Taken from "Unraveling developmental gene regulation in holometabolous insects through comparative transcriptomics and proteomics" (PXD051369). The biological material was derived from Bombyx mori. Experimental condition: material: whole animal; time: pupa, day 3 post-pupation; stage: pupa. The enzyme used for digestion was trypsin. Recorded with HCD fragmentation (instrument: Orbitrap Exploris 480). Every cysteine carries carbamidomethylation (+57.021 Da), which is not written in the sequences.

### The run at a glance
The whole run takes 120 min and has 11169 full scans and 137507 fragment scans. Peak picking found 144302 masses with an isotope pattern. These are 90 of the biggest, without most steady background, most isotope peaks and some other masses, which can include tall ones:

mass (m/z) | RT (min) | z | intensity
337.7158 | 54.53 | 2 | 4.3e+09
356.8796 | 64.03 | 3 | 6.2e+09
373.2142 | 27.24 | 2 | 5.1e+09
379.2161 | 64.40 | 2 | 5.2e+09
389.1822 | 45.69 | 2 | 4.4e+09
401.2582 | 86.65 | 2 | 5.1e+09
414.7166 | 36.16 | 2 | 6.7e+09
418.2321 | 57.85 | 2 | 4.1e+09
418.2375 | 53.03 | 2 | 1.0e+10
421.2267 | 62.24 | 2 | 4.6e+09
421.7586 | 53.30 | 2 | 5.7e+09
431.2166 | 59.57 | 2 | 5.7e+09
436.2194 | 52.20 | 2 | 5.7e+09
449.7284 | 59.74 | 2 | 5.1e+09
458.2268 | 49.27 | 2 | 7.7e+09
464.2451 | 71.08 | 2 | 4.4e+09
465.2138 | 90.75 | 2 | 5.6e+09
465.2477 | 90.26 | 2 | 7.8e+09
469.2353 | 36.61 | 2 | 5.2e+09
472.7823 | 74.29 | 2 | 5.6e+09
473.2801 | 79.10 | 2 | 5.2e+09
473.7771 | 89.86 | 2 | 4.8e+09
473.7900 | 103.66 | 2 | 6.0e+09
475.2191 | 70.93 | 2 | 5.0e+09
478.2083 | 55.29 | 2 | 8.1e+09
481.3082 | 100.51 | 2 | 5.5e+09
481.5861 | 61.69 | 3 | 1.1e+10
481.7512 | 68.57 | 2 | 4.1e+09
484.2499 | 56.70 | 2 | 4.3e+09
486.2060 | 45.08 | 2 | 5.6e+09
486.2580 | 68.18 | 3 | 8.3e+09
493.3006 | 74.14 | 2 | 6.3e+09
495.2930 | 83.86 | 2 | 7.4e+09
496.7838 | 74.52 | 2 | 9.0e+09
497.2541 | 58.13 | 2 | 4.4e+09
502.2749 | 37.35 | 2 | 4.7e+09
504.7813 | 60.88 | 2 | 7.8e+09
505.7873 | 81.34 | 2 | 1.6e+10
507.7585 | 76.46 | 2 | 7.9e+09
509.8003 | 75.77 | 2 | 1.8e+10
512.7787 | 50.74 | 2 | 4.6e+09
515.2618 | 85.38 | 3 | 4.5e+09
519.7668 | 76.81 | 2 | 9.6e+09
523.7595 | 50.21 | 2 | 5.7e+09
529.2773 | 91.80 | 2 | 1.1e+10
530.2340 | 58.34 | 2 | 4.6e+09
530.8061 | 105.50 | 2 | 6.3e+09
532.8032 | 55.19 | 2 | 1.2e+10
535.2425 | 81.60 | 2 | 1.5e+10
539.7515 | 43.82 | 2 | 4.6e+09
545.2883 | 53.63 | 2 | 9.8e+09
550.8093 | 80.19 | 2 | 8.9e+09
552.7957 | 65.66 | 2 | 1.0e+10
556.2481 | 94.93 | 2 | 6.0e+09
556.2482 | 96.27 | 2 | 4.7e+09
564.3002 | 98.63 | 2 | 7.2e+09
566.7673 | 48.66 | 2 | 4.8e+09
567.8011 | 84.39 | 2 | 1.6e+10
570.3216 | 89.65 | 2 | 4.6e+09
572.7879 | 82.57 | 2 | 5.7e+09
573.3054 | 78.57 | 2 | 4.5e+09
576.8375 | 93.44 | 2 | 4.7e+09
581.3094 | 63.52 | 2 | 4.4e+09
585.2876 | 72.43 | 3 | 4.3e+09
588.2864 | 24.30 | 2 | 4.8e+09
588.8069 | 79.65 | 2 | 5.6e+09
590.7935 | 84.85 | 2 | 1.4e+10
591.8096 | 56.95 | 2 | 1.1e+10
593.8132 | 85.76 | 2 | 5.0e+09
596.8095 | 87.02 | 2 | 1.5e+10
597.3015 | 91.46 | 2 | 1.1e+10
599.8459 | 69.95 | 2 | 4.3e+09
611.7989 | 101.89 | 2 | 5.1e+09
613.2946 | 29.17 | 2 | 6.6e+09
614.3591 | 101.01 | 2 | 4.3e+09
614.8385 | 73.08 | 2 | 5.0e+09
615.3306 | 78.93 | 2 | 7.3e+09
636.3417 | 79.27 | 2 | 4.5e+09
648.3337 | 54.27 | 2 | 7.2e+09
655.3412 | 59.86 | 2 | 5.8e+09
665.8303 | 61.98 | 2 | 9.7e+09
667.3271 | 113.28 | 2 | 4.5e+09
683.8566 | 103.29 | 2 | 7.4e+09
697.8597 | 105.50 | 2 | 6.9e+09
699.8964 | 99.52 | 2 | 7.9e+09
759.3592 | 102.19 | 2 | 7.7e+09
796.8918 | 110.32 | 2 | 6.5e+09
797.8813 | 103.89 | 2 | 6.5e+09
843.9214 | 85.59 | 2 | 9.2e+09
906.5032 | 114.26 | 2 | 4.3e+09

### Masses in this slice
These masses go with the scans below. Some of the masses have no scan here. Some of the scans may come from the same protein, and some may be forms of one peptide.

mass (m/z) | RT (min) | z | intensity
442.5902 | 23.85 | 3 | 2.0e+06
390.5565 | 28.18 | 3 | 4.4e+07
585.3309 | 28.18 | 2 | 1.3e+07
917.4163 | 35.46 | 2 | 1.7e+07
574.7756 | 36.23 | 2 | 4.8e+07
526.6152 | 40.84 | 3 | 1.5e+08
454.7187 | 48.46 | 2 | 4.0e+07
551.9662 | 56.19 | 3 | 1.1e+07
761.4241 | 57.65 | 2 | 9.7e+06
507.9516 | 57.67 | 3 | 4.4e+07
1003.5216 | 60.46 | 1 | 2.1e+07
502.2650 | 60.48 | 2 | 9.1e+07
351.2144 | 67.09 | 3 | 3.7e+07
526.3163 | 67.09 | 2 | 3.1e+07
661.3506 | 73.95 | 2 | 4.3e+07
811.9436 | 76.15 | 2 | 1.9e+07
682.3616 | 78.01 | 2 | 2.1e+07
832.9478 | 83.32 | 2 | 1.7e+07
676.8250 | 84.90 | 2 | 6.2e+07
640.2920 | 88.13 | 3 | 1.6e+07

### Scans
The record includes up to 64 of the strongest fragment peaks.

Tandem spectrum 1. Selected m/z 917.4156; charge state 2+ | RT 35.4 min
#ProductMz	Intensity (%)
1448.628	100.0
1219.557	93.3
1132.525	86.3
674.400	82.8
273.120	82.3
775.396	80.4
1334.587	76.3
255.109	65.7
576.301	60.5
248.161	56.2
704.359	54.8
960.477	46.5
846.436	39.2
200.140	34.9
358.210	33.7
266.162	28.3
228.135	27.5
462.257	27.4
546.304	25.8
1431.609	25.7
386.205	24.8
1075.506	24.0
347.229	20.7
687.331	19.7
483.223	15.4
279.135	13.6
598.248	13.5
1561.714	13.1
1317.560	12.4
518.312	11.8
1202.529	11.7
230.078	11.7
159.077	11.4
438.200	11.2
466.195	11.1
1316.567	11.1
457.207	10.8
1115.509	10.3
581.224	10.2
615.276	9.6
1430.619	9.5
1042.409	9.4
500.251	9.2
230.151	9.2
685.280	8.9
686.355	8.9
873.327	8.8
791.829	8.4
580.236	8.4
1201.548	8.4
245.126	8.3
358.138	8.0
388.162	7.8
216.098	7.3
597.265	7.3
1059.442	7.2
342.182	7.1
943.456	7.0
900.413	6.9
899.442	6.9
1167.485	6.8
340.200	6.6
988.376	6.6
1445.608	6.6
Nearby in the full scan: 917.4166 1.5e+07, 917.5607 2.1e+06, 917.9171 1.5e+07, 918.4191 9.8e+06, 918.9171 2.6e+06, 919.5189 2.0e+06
Interpretation: GTNLNDSGDNAAQNDVTK, 0.99
Labelled peaks:
mz,ion
1448.628,y14
1219.557,y12
1132.525,y11
273.120,b3
775.396,y7
1334.587,y13
255.109,b3-H2O
576.301,y5
248.161,y2
704.359,y6
960.477,y9
846.436,y8
200.140,internal NL-CO
358.210,a4
228.135,internal NL
462.257,y4
1431.609,y14-NH3
386.205,b4
1075.506,y10
347.229,y3
687.331,y6-NH3
483.223,b5-NH3
598.248,b6-NH3
1561.714,y15
1317.560,y13-NH3
1202.529,y12-NH3
230.078,internal ND
159.077,b2
1316.567,y13-H2O
457.207,internal NLND
1115.509,y11-NH3
615.276,b6
1430.619,y14-H2O
1042.409,b11-NH3
500.251,b5
230.151,y2-H2O
685.280,b7-NH3
686.355,y6-H2O
1201.548,y12-H2O
245.126,a3
358.138,internal QND
216.098,internal TN
597.265,b6-H2O
1059.442,b11
943.456,y9-NH3

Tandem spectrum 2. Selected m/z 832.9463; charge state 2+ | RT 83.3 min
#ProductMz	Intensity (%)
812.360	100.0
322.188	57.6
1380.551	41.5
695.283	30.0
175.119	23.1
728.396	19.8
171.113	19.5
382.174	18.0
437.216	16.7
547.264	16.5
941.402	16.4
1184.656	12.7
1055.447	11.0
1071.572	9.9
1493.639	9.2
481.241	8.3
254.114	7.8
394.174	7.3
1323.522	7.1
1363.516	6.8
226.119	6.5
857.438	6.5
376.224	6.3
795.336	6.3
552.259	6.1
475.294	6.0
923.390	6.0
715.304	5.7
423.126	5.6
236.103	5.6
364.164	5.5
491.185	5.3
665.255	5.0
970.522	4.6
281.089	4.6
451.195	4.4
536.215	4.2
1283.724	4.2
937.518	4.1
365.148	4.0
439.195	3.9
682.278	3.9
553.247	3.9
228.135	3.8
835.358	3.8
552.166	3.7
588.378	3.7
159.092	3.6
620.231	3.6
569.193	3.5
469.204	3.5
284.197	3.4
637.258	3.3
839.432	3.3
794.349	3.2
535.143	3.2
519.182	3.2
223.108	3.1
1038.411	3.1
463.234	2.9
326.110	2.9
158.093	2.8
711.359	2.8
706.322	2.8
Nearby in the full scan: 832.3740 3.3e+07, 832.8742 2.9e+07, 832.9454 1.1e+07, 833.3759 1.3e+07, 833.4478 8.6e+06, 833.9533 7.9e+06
Interpretation: [Acetyl]-PNQVLTIEPQNELK, 0.99
Labelled peaks:
mz,ion
728.396,y6
382.174,b3
1184.656,y10
1071.572,y9
481.241,b4
254.114,b2
226.119,a2
857.438,y7
236.103,b2-H2O
364.164,b3-H2O
970.522,y8
1283.724,y11
365.148,b3-NH3
469.204,internal EPQN
839.432,y7-H2O
463.234,b4-H2O

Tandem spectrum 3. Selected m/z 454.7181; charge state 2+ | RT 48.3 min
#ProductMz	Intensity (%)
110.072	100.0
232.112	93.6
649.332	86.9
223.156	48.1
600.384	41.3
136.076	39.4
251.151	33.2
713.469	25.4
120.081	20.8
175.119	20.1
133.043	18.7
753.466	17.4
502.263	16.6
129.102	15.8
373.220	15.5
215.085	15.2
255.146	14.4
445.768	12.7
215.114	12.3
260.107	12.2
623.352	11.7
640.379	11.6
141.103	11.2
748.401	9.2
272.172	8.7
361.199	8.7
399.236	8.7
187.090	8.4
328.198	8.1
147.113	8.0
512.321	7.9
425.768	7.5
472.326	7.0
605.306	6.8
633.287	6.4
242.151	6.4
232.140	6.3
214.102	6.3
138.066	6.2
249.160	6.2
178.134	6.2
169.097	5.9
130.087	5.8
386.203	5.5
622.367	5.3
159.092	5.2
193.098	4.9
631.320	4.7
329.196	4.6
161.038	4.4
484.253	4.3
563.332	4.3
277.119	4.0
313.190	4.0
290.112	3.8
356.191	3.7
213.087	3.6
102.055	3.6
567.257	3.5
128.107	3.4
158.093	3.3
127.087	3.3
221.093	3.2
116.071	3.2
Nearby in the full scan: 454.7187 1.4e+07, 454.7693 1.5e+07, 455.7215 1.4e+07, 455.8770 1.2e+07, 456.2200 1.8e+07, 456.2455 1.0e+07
Interpretation: CVFETPR, 0.99
Labelled peaks:
mz,ion
232.112,a2
649.332,y5
120.081,imm. F
175.119,y1
133.043,a1
502.263,y4
373.220,y3
255.146,y2-NH3
260.107,b2
748.401,y6
272.172,y2
631.320,y5-H2O
484.253,y4-H2O
356.191,y3-NH3
102.055,imm. E
158.093,y1-NH3

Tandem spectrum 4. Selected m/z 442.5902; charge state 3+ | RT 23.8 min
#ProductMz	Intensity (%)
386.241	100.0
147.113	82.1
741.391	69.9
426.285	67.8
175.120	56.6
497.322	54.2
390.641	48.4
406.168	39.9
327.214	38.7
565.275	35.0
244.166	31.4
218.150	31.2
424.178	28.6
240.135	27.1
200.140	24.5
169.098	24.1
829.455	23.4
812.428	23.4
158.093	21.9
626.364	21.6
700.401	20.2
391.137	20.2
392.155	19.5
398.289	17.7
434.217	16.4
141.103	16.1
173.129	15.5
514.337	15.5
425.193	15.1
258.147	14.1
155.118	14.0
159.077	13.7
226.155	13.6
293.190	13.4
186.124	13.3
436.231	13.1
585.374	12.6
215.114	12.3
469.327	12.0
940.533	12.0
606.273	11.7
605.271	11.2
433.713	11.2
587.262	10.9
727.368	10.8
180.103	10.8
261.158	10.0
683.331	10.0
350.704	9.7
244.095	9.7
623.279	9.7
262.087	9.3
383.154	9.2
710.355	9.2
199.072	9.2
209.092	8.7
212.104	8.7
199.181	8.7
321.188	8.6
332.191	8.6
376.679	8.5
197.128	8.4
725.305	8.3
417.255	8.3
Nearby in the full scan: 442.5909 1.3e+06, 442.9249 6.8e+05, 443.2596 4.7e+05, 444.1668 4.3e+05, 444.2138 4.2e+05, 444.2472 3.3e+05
Interpretation: RVAVAEDAKPAAK, 0.99
Labelled peaks:
mz,ion
386.241,y4
147.113,y1
741.391,b7
426.285,b4
497.322,b5
327.214,b3
218.150,y2
240.135,internal PAA
200.140,y2-H2O
169.098,internal PA
812.428,b8
626.364,b6
700.401,y7
398.289,a4
141.103,internal PA-CO
514.337,y5
226.155,internal KP
293.190,y6^2
585.374,y6
469.327,a5
350.704,y7^2

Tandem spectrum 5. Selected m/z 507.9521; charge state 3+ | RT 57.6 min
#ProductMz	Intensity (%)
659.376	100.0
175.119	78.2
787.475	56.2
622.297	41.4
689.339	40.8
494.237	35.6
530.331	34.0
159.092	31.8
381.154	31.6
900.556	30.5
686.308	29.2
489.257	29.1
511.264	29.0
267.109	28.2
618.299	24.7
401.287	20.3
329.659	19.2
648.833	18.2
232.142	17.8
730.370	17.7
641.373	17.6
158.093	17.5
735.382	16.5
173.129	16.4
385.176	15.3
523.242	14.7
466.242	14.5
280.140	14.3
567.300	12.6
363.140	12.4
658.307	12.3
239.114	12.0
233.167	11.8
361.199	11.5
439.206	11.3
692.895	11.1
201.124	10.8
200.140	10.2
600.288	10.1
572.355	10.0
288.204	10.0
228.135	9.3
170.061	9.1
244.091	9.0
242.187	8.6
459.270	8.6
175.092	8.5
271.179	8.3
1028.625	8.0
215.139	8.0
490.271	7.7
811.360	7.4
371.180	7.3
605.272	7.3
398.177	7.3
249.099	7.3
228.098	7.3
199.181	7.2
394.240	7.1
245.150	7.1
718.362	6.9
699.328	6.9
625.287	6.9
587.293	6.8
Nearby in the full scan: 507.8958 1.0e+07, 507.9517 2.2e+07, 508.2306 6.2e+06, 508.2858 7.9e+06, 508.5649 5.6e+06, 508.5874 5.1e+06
Interpretation: HENLQLKEELLR, 0.99
Labelled peaks:
mz,ion
659.376,y5
175.119,y1
787.475,y6
622.297,b5
494.237,b4
530.331,y4
381.154,b3
900.556,y7
267.109,b2
401.287,y3
641.373,y5-H2O
158.093,y1-NH3
735.382,b6
466.242,a4
363.140,b3-H2O
239.114,a2
692.895,y11^2
200.140,internal NL-CO
288.204,y2
228.135,internal NL
244.091,internal EN
242.187,internal LK
271.179,y2-NH3
1028.625,y8
605.272,b5-NH3
249.099,b2-H2O
394.240,y6^2
718.362,b6-NH3

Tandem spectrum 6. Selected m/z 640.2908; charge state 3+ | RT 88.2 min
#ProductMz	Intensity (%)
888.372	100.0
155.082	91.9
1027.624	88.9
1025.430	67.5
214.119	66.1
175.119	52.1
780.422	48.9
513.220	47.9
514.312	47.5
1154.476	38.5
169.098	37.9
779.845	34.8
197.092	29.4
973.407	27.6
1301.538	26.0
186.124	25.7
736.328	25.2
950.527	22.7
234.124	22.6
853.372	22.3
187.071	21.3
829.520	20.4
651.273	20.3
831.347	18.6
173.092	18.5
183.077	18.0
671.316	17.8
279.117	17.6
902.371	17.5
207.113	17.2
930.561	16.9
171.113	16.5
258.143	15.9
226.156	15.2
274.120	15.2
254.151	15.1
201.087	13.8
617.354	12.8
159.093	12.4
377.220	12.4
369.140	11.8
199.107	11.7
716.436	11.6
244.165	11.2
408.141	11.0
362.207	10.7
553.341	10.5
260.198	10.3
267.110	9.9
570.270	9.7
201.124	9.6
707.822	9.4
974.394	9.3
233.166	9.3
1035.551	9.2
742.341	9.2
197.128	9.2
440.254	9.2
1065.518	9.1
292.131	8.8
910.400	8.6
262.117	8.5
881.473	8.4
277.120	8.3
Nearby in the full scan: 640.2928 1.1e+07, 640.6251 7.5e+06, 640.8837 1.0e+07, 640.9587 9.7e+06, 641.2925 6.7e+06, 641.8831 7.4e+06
Interpretation: VNFSGLFEHGCTTYMR, 0.99
Labelled peaks:
mz,ion
888.372,y7
1025.430,y8
214.119,b2
175.119,y1
513.220,y8^2
1154.476,y9
779.845,y13^2
197.092,b2-NH3
1301.538,y10
186.124,a2
736.328,y12^2
234.124,internal NF-CO
853.372,y14^2
651.273,y10^2
831.347,y6
671.316,y5
171.113,internal GL
258.143,internal SGL
274.120,internal FSG-H2O
267.110,internal EH
570.270,y4
707.822,y11^2
292.131,internal FSG
910.400,y15^2
262.117,internal NF
277.120,internal FE

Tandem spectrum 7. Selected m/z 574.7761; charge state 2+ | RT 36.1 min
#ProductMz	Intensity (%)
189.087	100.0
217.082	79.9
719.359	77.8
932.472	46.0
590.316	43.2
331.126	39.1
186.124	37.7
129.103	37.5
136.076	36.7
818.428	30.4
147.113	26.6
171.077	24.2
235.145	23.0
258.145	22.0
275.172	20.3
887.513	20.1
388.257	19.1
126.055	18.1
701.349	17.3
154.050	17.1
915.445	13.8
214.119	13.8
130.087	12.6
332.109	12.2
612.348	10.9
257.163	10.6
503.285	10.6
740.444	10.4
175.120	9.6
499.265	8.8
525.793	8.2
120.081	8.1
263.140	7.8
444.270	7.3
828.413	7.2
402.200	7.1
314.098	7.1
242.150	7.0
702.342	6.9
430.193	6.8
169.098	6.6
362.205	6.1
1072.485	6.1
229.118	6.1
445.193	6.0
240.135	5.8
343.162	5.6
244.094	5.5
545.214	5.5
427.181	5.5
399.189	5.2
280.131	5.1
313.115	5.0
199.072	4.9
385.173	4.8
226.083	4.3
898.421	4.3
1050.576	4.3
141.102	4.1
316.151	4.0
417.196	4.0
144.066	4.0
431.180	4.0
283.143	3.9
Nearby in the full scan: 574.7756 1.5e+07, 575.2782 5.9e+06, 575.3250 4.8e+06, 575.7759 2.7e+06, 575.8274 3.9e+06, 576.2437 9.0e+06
Interpretation: SENVESDLQK, 0.99
Labelled peaks:
mz,ion
189.087,a2
217.082,b2
719.359,y6
932.472,y8
590.316,y5
331.126,b3
186.124,internal NV-CO
129.103,y1-H2O
818.428,y7
147.113,y1
258.145,y2-NH3
275.172,y2
388.257,y3
701.349,y6-H2O
915.445,y8-NH3
214.119,internal NV
130.087,y1-NH3
332.109,internal ESD
257.163,y2-H2O
503.285,y4
402.200,a4
314.098,b3-NH3
242.150,internal LQ
430.193,b4
229.118,internal VE
445.193,internal ESDL
343.162,internal ENV
244.094,internal EN
313.115,b3-H2O
199.072,b2-H2O
226.083,internal EN-H2O
316.151,internal VES
431.180,internal VESD
Looks chimeric with: VYFKIHNTK (2+, m/z 575.33): b2 263.140, y3 362.205, y4 499.265, y5 612.348, y6 740.444, y7 887.513, y8 1050.576

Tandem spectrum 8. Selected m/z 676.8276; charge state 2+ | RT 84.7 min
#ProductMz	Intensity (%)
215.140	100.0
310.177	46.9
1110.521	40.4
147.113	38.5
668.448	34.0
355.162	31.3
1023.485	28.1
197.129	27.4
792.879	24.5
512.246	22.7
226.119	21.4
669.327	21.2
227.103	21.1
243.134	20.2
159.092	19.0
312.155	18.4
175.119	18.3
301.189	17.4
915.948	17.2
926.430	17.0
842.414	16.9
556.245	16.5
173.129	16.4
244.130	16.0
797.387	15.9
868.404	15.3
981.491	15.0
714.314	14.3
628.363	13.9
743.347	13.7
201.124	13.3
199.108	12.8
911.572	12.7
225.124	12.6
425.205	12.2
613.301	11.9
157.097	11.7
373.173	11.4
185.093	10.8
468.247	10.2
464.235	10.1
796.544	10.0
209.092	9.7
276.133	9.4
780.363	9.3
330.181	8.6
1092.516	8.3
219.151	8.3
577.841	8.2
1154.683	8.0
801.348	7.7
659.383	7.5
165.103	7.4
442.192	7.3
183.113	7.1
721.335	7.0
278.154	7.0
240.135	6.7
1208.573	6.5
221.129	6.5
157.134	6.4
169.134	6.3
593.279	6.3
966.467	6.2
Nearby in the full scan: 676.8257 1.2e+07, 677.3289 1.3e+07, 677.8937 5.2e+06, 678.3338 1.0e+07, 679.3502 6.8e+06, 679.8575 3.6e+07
Interpretation: EISPEQLMDYK, 0.99
Labelled peaks:
mz,ion
215.140,a2
310.177,y2
1110.521,y9
147.113,y1
355.162,internal PEQ
1023.485,y8
512.246,y8^2
669.327,y5
227.103,internal PE
243.134,b2
312.155,b3-H2O
926.430,y7
556.245,y4
173.129,internal IS-CO
797.387,y6
714.314,internal PEQLMD
201.124,internal IS
199.108,internal PE-CO
225.124,b2-H2O
425.205,y3
157.097,internal SP-CO
185.093,internal SP
468.247,internal PEQL
209.092,internal PE-H2O
1092.516,y9-H2O
442.192,internal SPEQ
183.113,internal IS-H2O

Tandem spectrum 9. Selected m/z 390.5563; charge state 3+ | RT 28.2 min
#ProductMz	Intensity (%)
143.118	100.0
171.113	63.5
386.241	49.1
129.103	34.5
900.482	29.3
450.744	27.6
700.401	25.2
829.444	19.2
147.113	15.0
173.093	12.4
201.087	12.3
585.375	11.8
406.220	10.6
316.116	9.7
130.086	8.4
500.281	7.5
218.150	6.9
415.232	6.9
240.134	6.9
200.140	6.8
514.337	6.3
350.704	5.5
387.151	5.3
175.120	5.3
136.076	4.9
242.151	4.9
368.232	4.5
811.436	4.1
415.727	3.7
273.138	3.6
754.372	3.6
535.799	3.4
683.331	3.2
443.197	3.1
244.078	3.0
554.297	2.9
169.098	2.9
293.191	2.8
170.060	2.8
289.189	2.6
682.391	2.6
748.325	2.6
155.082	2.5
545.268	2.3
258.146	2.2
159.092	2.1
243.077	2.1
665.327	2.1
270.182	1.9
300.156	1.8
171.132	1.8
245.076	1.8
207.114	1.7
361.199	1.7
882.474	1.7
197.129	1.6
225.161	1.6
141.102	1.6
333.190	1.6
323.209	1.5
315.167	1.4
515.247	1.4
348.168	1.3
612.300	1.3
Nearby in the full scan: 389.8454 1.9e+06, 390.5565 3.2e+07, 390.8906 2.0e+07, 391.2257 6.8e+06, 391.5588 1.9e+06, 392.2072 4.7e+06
Relative to scan 4, the neutral mass is about 156.10 Da lighter. Shared peaks include scan 4's y1, y2, y4, y5, y6, y6^2, y7 and y7^2. Shifted by that mass: scan 4's b3 to 171.113 (b2 here), b4 to 270.182 (b3 here).
Interpretation: VAVAEDAKPAAK, 0.99
Labelled peaks:
mz,ion
143.118,a2
171.113,b2
386.241,y4
129.103,y1-H2O
900.482,y9
450.744,y9^2
700.401,y7
829.444,y8
147.113,y1
173.093,internal AE-CO
201.087,internal AE
585.375,y6
406.220,y8-H2O^2
316.116,internal AED
130.086,y1-NH3
500.281,y10^2
218.150,y2
240.134,internal PAA
200.140,y2-H2O
514.337,y5
350.704,y7^2
387.151,internal AEDA
242.151,internal AVA
368.232,y4-H2O
811.436,y8-H2O
535.799,y11^2
169.098,internal PA
293.191,y6^2
289.189,y3
682.391,y7-H2O
270.182,b3
300.156,internal VAE
245.076,internal ED
882.474,y9-H2O
141.102,internal PA-CO
323.209,b4-H2O
315.167,internal DAK

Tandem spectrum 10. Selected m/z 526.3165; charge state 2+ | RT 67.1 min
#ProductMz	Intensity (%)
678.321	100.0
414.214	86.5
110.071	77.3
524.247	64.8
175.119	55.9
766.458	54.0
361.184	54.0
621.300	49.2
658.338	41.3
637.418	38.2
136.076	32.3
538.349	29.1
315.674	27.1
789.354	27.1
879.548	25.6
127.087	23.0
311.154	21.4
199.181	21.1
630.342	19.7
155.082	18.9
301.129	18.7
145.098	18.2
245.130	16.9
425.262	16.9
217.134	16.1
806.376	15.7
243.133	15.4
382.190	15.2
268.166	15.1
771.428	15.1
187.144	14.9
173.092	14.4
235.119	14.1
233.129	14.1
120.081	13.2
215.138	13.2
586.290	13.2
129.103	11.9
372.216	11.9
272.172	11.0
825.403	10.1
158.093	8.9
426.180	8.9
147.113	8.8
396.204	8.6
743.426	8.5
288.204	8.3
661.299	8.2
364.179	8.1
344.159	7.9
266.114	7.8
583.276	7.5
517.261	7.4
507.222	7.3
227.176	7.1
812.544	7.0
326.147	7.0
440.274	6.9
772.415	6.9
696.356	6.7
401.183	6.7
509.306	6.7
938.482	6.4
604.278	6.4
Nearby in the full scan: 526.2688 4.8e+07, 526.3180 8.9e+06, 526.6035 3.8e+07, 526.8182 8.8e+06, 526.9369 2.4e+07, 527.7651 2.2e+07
Interpretation: ATLEVIHLR, 0.99
Labelled peaks:
mz,ion
110.071,imm. H
175.119,y1
766.458,y6
637.418,y5
538.349,y4
879.548,y7
155.082,b2-H2O
145.098,a2
425.262,y3
268.166,b3-H2O
173.092,b2
158.093,y1-NH3
288.204,y2
440.274,y7^2
Looks chimeric with: IYHPFIQGPYGER (3+, m/z 526.27): y3 361.184, b3 414.214, y4 524.247, y5 621.300, b5 658.338, y6 678.321, y7 806.376

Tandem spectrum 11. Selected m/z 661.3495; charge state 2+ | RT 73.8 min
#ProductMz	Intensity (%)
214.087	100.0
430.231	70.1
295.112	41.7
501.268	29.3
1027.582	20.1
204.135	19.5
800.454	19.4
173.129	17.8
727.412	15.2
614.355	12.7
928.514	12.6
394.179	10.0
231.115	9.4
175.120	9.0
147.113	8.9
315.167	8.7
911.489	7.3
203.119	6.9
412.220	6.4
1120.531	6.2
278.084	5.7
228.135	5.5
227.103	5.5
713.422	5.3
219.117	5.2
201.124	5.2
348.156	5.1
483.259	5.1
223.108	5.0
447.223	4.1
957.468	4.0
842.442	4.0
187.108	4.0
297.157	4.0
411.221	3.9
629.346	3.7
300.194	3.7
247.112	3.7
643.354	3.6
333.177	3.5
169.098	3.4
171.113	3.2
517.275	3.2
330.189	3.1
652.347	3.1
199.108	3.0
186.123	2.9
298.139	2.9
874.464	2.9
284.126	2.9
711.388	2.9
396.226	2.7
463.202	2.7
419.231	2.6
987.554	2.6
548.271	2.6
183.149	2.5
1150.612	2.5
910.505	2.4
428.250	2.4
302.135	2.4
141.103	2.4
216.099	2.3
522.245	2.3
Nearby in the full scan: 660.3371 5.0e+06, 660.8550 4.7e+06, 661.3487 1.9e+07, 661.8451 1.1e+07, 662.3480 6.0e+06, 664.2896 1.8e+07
Interpretation: FM[Oxidation]VQSVIAPEGK, 0.90
Labelled peaks:
mz,ion
430.231,y4
295.112,b2
501.268,y5
1027.582,y10
204.135,y2
800.454,y8
614.355,y6
928.514,y9
394.179,b3
231.115,b2-CH4SO
147.113,y1
315.167,y3-H2O
911.489,y9-NH3
412.220,y4-H2O
228.135,internal VQ
227.103,internal PE
713.422,y7
219.117,internal M[Oxidation]V-CO
483.259,y5-H2O
187.108,y2-NH3
629.346,parent-CH4SO^2
300.194,internal SVI
247.112,internal M[Oxidation]V
333.177,y3
169.098,internal AP
652.347,parent-H2O^2
199.108,internal PE-CO
186.123,y2-H2O
298.139,internal APE
284.126,internal PEG
910.505,y9-H2O
428.250,internal QSVI
141.103,internal AP-CO
216.099,internal QS
522.245,b4
Looks chimeric with: SIYDDPIAAAER (2+, m/z 660.82): y1 175.120, b2 201.124, y5 517.275, y7 727.412, y8 842.442, y9 957.468, y10 1120.531

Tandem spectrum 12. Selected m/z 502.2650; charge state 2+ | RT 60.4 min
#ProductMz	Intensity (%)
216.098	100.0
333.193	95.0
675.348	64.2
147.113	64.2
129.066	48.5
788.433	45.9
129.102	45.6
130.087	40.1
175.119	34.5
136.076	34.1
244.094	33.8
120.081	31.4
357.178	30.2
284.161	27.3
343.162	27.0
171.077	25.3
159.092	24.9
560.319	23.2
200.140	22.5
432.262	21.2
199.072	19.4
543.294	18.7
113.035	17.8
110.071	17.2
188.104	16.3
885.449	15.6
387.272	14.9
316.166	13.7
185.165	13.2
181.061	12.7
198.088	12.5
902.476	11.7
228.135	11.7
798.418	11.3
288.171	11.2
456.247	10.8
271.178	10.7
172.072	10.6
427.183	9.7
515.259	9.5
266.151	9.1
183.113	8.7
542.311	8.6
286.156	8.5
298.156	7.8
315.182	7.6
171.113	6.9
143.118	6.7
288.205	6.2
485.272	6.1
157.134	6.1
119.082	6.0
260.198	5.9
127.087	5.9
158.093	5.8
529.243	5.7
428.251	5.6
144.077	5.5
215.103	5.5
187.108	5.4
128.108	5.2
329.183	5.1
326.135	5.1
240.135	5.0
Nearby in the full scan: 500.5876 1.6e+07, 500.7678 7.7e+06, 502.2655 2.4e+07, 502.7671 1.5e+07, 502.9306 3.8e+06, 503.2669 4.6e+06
Interpretation: TNIDQVWK, 0.99
Labelled peaks:
mz,ion
216.098,b2
333.193,y2
675.348,y5
147.113,y1
788.433,y6
129.102,y1-H2O
130.087,y1-NH3
244.094,internal DQ
357.178,internal IDQ
343.162,internal NID
159.092,imm. W
560.319,y4
200.140,internal NI-CO
432.262,y3
199.072,b2-NH3
543.294,y4-NH3
188.104,a2
885.449,y7-NH3
316.166,y2-NH3
198.088,b2-H2O
902.476,y7
228.135,internal NI
456.247,internal IDQV
427.183,b4-NH3
542.311,y4-H2O
286.156,internal VW
315.182,y2-H2O
529.243,internal DQVW
329.183,b3

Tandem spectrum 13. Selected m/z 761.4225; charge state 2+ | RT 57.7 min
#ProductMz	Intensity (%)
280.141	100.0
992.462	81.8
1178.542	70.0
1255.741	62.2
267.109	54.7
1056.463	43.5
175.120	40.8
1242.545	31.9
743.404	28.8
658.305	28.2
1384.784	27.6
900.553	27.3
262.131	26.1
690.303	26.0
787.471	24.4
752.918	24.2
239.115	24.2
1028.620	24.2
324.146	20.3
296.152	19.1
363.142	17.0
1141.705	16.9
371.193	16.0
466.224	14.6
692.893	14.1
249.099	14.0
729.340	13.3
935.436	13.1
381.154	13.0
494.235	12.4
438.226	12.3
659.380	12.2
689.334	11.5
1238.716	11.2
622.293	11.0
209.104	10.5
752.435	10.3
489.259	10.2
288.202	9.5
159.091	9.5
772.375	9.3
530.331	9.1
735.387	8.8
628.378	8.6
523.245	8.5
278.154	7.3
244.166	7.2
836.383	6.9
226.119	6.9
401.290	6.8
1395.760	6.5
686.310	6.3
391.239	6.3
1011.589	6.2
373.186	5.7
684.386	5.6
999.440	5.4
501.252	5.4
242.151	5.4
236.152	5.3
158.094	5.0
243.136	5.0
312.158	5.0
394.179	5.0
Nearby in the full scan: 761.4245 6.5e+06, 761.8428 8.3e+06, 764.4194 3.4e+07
The same neutral mass as scan 5, in a different charge state and at about the same time. Recurring here: that scan's y2, y3, y4, y5, y6, y7, y8 and y11^2.
Interpretation: HENLQLKEELLR, 0.99
Labelled peaks:
mz,ion
1255.741,y10
267.109,b2
175.120,y1
1384.784,y11
900.553,y7
787.471,y6
752.918,parent-NH3^2
239.115,a2
1028.620,y8
363.142,b3-H2O
1141.705,y9
692.893,y11^2
249.099,b2-H2O
381.154,b3
494.235,b4
659.380,y5
1238.716,y10-NH3
622.293,b5
288.202,y2
530.331,y4
735.387,b6
628.378,y10^2
401.290,y3
1011.589,y8-NH3
684.386,y11-NH3^2
242.151,internal LQ
158.094,y1-NH3
243.136,internal EL

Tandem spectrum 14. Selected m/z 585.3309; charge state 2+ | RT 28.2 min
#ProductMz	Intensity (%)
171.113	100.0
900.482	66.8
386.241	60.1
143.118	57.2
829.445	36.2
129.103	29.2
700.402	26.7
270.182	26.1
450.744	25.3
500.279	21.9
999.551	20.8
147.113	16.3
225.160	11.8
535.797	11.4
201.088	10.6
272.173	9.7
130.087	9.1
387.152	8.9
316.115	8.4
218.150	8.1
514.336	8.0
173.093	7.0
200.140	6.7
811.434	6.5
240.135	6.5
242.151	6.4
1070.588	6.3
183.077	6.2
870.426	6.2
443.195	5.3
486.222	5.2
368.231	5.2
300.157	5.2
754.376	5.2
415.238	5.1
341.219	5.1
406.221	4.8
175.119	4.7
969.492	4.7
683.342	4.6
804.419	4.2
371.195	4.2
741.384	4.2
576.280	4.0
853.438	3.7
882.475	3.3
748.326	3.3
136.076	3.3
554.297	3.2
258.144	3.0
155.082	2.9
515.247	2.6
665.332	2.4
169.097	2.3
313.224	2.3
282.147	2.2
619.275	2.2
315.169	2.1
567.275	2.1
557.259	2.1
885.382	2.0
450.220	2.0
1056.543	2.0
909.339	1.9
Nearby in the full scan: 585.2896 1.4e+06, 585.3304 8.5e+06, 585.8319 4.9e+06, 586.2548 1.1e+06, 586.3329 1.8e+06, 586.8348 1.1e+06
Same neutral mass as scan 9, at another charge and at about the same time. Recurring here: scan 9's y4, y5, y7, y8, y9, y9^2, y10^2 and y11^2.
Interpretation: VAVAEDAKPAAK, 0.99
Labelled peaks:
mz,ion
171.113,b2
900.482,y9
386.241,y4
143.118,a2
829.445,y8
129.103,y1-H2O
700.402,y7
270.182,b3
450.744,y9^2
500.279,y10^2
999.551,y10
147.113,y1
535.797,y11^2
201.088,internal AE
130.087,y1-NH3
387.152,internal AEDA
316.115,internal AED
218.150,y2
514.336,y5
173.093,internal AE-CO
200.140,y2-H2O
811.434,y8-H2O
240.135,internal PAA
242.151,internal AVA
1070.588,y11
183.077,internal AE-H2O
368.231,y4-H2O
300.157,internal VAE
341.219,b4
406.221,y8-H2O^2
371.195,internal AVAE
882.475,y9-H2O
169.097,internal PA
313.224,a4
282.147,internal VAE-H2O
315.169,internal DAK
567.275,b6-H2O

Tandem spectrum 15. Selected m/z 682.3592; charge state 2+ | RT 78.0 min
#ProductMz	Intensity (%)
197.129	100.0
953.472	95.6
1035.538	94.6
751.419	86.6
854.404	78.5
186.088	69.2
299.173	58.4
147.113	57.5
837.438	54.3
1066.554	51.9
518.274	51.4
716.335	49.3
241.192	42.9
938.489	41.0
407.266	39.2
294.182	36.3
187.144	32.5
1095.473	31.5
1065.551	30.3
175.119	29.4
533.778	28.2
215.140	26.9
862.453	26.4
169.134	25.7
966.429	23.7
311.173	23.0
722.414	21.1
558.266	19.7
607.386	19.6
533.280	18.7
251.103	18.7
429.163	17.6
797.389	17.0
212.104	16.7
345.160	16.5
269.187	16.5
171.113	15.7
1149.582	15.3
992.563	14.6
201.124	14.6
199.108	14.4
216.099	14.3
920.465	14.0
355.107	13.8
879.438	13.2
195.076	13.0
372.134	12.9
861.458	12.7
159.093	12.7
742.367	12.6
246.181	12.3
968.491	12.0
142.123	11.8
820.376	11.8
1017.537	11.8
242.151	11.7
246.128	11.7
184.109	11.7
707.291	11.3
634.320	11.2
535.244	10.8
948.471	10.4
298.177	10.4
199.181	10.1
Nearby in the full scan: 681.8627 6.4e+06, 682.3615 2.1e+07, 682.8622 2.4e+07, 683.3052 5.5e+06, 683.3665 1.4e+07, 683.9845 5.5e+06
Interpretation: LTNPTN[Deamidated]DTVLFK, 0.99
Labelled peaks:
mz,ion
197.129,b2-H2O
1035.538,y9
147.113,y1
837.438,y7
518.274,y9^2
938.489,y8
407.266,y3
294.182,y2
187.144,a2
215.140,b2
311.173,b3-H2O
722.414,y6
607.386,y5
429.163,internal PTN[Deamidated]D
1149.582,y10
1017.537,y9-H2O

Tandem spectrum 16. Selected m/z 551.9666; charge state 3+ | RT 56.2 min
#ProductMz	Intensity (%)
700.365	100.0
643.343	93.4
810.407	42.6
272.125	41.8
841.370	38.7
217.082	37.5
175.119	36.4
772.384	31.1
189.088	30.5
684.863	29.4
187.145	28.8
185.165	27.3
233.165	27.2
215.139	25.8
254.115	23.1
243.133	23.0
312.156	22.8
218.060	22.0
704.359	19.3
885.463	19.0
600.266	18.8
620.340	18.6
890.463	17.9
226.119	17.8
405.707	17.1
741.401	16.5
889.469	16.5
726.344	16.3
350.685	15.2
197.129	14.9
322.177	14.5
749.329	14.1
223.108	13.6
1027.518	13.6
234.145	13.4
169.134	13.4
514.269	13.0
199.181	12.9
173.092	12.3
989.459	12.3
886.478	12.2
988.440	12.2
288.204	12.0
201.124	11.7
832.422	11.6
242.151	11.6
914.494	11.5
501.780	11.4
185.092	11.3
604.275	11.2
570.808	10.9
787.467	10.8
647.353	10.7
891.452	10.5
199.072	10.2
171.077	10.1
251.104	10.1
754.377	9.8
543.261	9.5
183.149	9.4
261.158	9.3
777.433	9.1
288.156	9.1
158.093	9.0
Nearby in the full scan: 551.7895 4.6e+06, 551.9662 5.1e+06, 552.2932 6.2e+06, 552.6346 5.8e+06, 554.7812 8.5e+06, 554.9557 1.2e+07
Compared with scan 10, this peptide measures about 602.26 Da heavier. Recurring here: that scan's b2. Shifted by that mass, divided by the ion's charge: that scan's y2 to 890.463 (y7 here), y3 to 1027.518 (y8 here), y7^2 to 741.401 (y12^2 here).
Interpretation: ATLEVIHLREEESK, 0.90
Labelled peaks:
mz,ion
684.863,y11^2
620.340,y10^2
890.463,y7
741.401,y12^2
1027.518,y8
234.145,y2
514.269,y8^2
173.092,b2
570.808,y9^2

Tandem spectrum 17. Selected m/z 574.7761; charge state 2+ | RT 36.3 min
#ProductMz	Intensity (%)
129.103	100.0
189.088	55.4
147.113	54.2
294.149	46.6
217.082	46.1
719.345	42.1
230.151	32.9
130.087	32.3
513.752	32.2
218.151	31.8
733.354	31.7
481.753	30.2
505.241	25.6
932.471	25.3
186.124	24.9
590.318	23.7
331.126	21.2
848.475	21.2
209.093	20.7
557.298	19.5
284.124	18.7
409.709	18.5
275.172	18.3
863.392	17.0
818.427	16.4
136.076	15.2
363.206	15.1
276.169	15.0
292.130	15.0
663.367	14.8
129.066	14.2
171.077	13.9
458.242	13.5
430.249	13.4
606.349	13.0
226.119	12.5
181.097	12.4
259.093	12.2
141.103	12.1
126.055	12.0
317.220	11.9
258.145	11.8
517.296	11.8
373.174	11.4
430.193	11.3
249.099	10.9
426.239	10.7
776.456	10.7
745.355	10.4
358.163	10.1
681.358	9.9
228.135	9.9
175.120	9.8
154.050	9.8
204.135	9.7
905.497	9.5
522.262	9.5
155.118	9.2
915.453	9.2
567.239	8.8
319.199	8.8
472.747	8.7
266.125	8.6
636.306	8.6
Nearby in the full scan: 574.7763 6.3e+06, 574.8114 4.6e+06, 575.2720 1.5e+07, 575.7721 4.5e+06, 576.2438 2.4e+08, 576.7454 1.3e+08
Same precursor as scan 7 and at about the same time. Shared peaks include that scan's b2, b3, b4, y1, y2, y5, y7 and y8.
Interpretation: SENVESDLQK, 0.99
Labelled peaks:
mz,ion
129.103,y1-H2O
189.088,a2
147.113,y1
217.082,b2
130.087,y1-NH3
932.471,y8
590.318,y5
331.126,b3
275.172,y2
818.427,y7
258.145,y2-NH3
430.193,b4
915.453,y8-NH3

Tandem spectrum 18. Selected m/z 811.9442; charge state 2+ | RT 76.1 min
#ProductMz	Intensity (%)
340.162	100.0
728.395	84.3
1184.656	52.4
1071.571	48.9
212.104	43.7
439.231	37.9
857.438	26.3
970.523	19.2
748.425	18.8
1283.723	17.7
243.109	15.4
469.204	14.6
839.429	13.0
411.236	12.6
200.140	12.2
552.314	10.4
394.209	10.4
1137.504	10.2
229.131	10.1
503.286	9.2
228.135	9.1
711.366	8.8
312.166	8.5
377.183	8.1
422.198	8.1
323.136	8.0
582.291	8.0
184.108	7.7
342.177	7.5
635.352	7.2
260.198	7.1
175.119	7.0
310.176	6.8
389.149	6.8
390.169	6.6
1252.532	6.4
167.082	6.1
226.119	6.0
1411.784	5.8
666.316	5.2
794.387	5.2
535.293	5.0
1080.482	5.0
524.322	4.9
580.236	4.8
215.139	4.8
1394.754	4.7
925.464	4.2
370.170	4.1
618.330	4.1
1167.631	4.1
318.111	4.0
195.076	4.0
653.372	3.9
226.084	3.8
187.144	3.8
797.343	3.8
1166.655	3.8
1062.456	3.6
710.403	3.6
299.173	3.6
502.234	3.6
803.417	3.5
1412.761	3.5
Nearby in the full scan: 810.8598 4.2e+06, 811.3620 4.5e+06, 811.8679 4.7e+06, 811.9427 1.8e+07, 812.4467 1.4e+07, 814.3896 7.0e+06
Compared with scan 2, the neutral mass is about 42.00 Da lighter. Shared peaks include scan 2's y6, y7, y8, y9, y10 and y11. Moved by the same mass: scan 2's b2 to 212.104, b3 to 340.162, b4 to 439.231.
Interpretation: PNQVLTIEPQNELK, 0.99
Labelled peaks:
mz,ion
340.162,b3
728.395,y6
1184.656,y10
1071.571,y9
212.104,b2
439.231,b4
857.438,y7
970.523,y8
1283.723,y11
243.109,internal NQ
469.204,internal EPQN
839.429,y7-H2O
411.236,a4
200.140,internal QV-CO
552.314,b5
503.286,y4
228.135,internal QV
711.366,y6-NH3
312.166,a3
323.136,b3-NH3
582.291,internal PQNEL
184.108,a2
342.177,internal NQV
635.352,b6-H2O
260.198,y2
226.119,internal PQ
1411.784,y12
535.293,b5-NH3
524.322,a5
215.139,internal LT
1394.754,y12-NH3
1167.631,y10-NH3
195.076,b2-NH3
187.144,internal LT-CO
1166.655,y10-H2O

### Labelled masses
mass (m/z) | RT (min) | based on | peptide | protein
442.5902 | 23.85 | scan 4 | RVAVAEDAKPAAK | MSP domain-containing protein (A0A8R2AST6)
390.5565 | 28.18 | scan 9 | VAVAEDAKPAAK | MSP domain-containing protein (A0A8R2AST6)
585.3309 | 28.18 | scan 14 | VAVAEDAKPAAK | MSP domain-containing protein (A0A8R2AST6)
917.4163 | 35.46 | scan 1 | GTNLNDSGDNAAQNDVTK | MSP domain-containing protein (A0A8R2AST6)
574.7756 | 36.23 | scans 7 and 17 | SENVESDLQK | MSP domain-containing protein (A0A8R2AST6)
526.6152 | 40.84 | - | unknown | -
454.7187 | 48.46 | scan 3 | CVFETPR | MSP domain-containing protein (A0A8R2AST6)
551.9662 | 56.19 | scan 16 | ATLEVIHLREEESK | MSP domain-containing protein (A0A8R2AST6)
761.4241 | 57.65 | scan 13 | HENLQLKEELLR | MSP domain-containing protein (A0A8R2AST6)
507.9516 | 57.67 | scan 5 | HENLQLKEELLR | MSP domain-containing protein (A0A8R2AST6)
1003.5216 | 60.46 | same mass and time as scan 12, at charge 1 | TNIDQVWK | MSP domain-containing protein (A0A8R2AST6)
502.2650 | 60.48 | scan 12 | TNIDQVWK | MSP domain-containing protein (A0A8R2AST6)
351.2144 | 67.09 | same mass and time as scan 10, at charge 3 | ATLEVIHLR | MSP domain-containing protein (A0A8R2AST6)
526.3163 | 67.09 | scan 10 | ATLEVIHLR | MSP domain-containing protein (A0A8R2AST6)
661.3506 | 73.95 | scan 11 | FM[Oxidation]VQSVIAPEGK | MSP domain-containing protein (A0A8R2AST6)
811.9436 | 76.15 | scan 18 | PNQVLTIEPQNELK | MSP domain-containing protein (A0A8R2AST6)
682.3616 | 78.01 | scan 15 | LTNPTN[Deamidated]DTVLFK | MSP domain-containing protein (A0A8R2AST6)
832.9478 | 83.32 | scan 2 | [Acetyl]-PNQVLTIEPQNELK | MSP domain-containing protein (A0A8R2AST6)
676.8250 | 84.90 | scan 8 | EISPEQLMDYK | MSP domain-containing protein (A0A8R2AST6)
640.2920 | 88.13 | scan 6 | VNFSGLFEHGCTTYMR | MSP domain-containing protein (A0A8R2AST6)

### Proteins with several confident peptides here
- Scans 1, 2, 3, 4, 5, 6, 7, 8, 9, 10, 11, 12, 13, 14, 15, 16, 17 and 18: 14 peptides of MSP domain-containing protein (A0A8R2AST6). These scans cover residues 2-15, 18-45, 90-120, 123-147, 149-161, 193-216 and 219-230 of its 279 residues.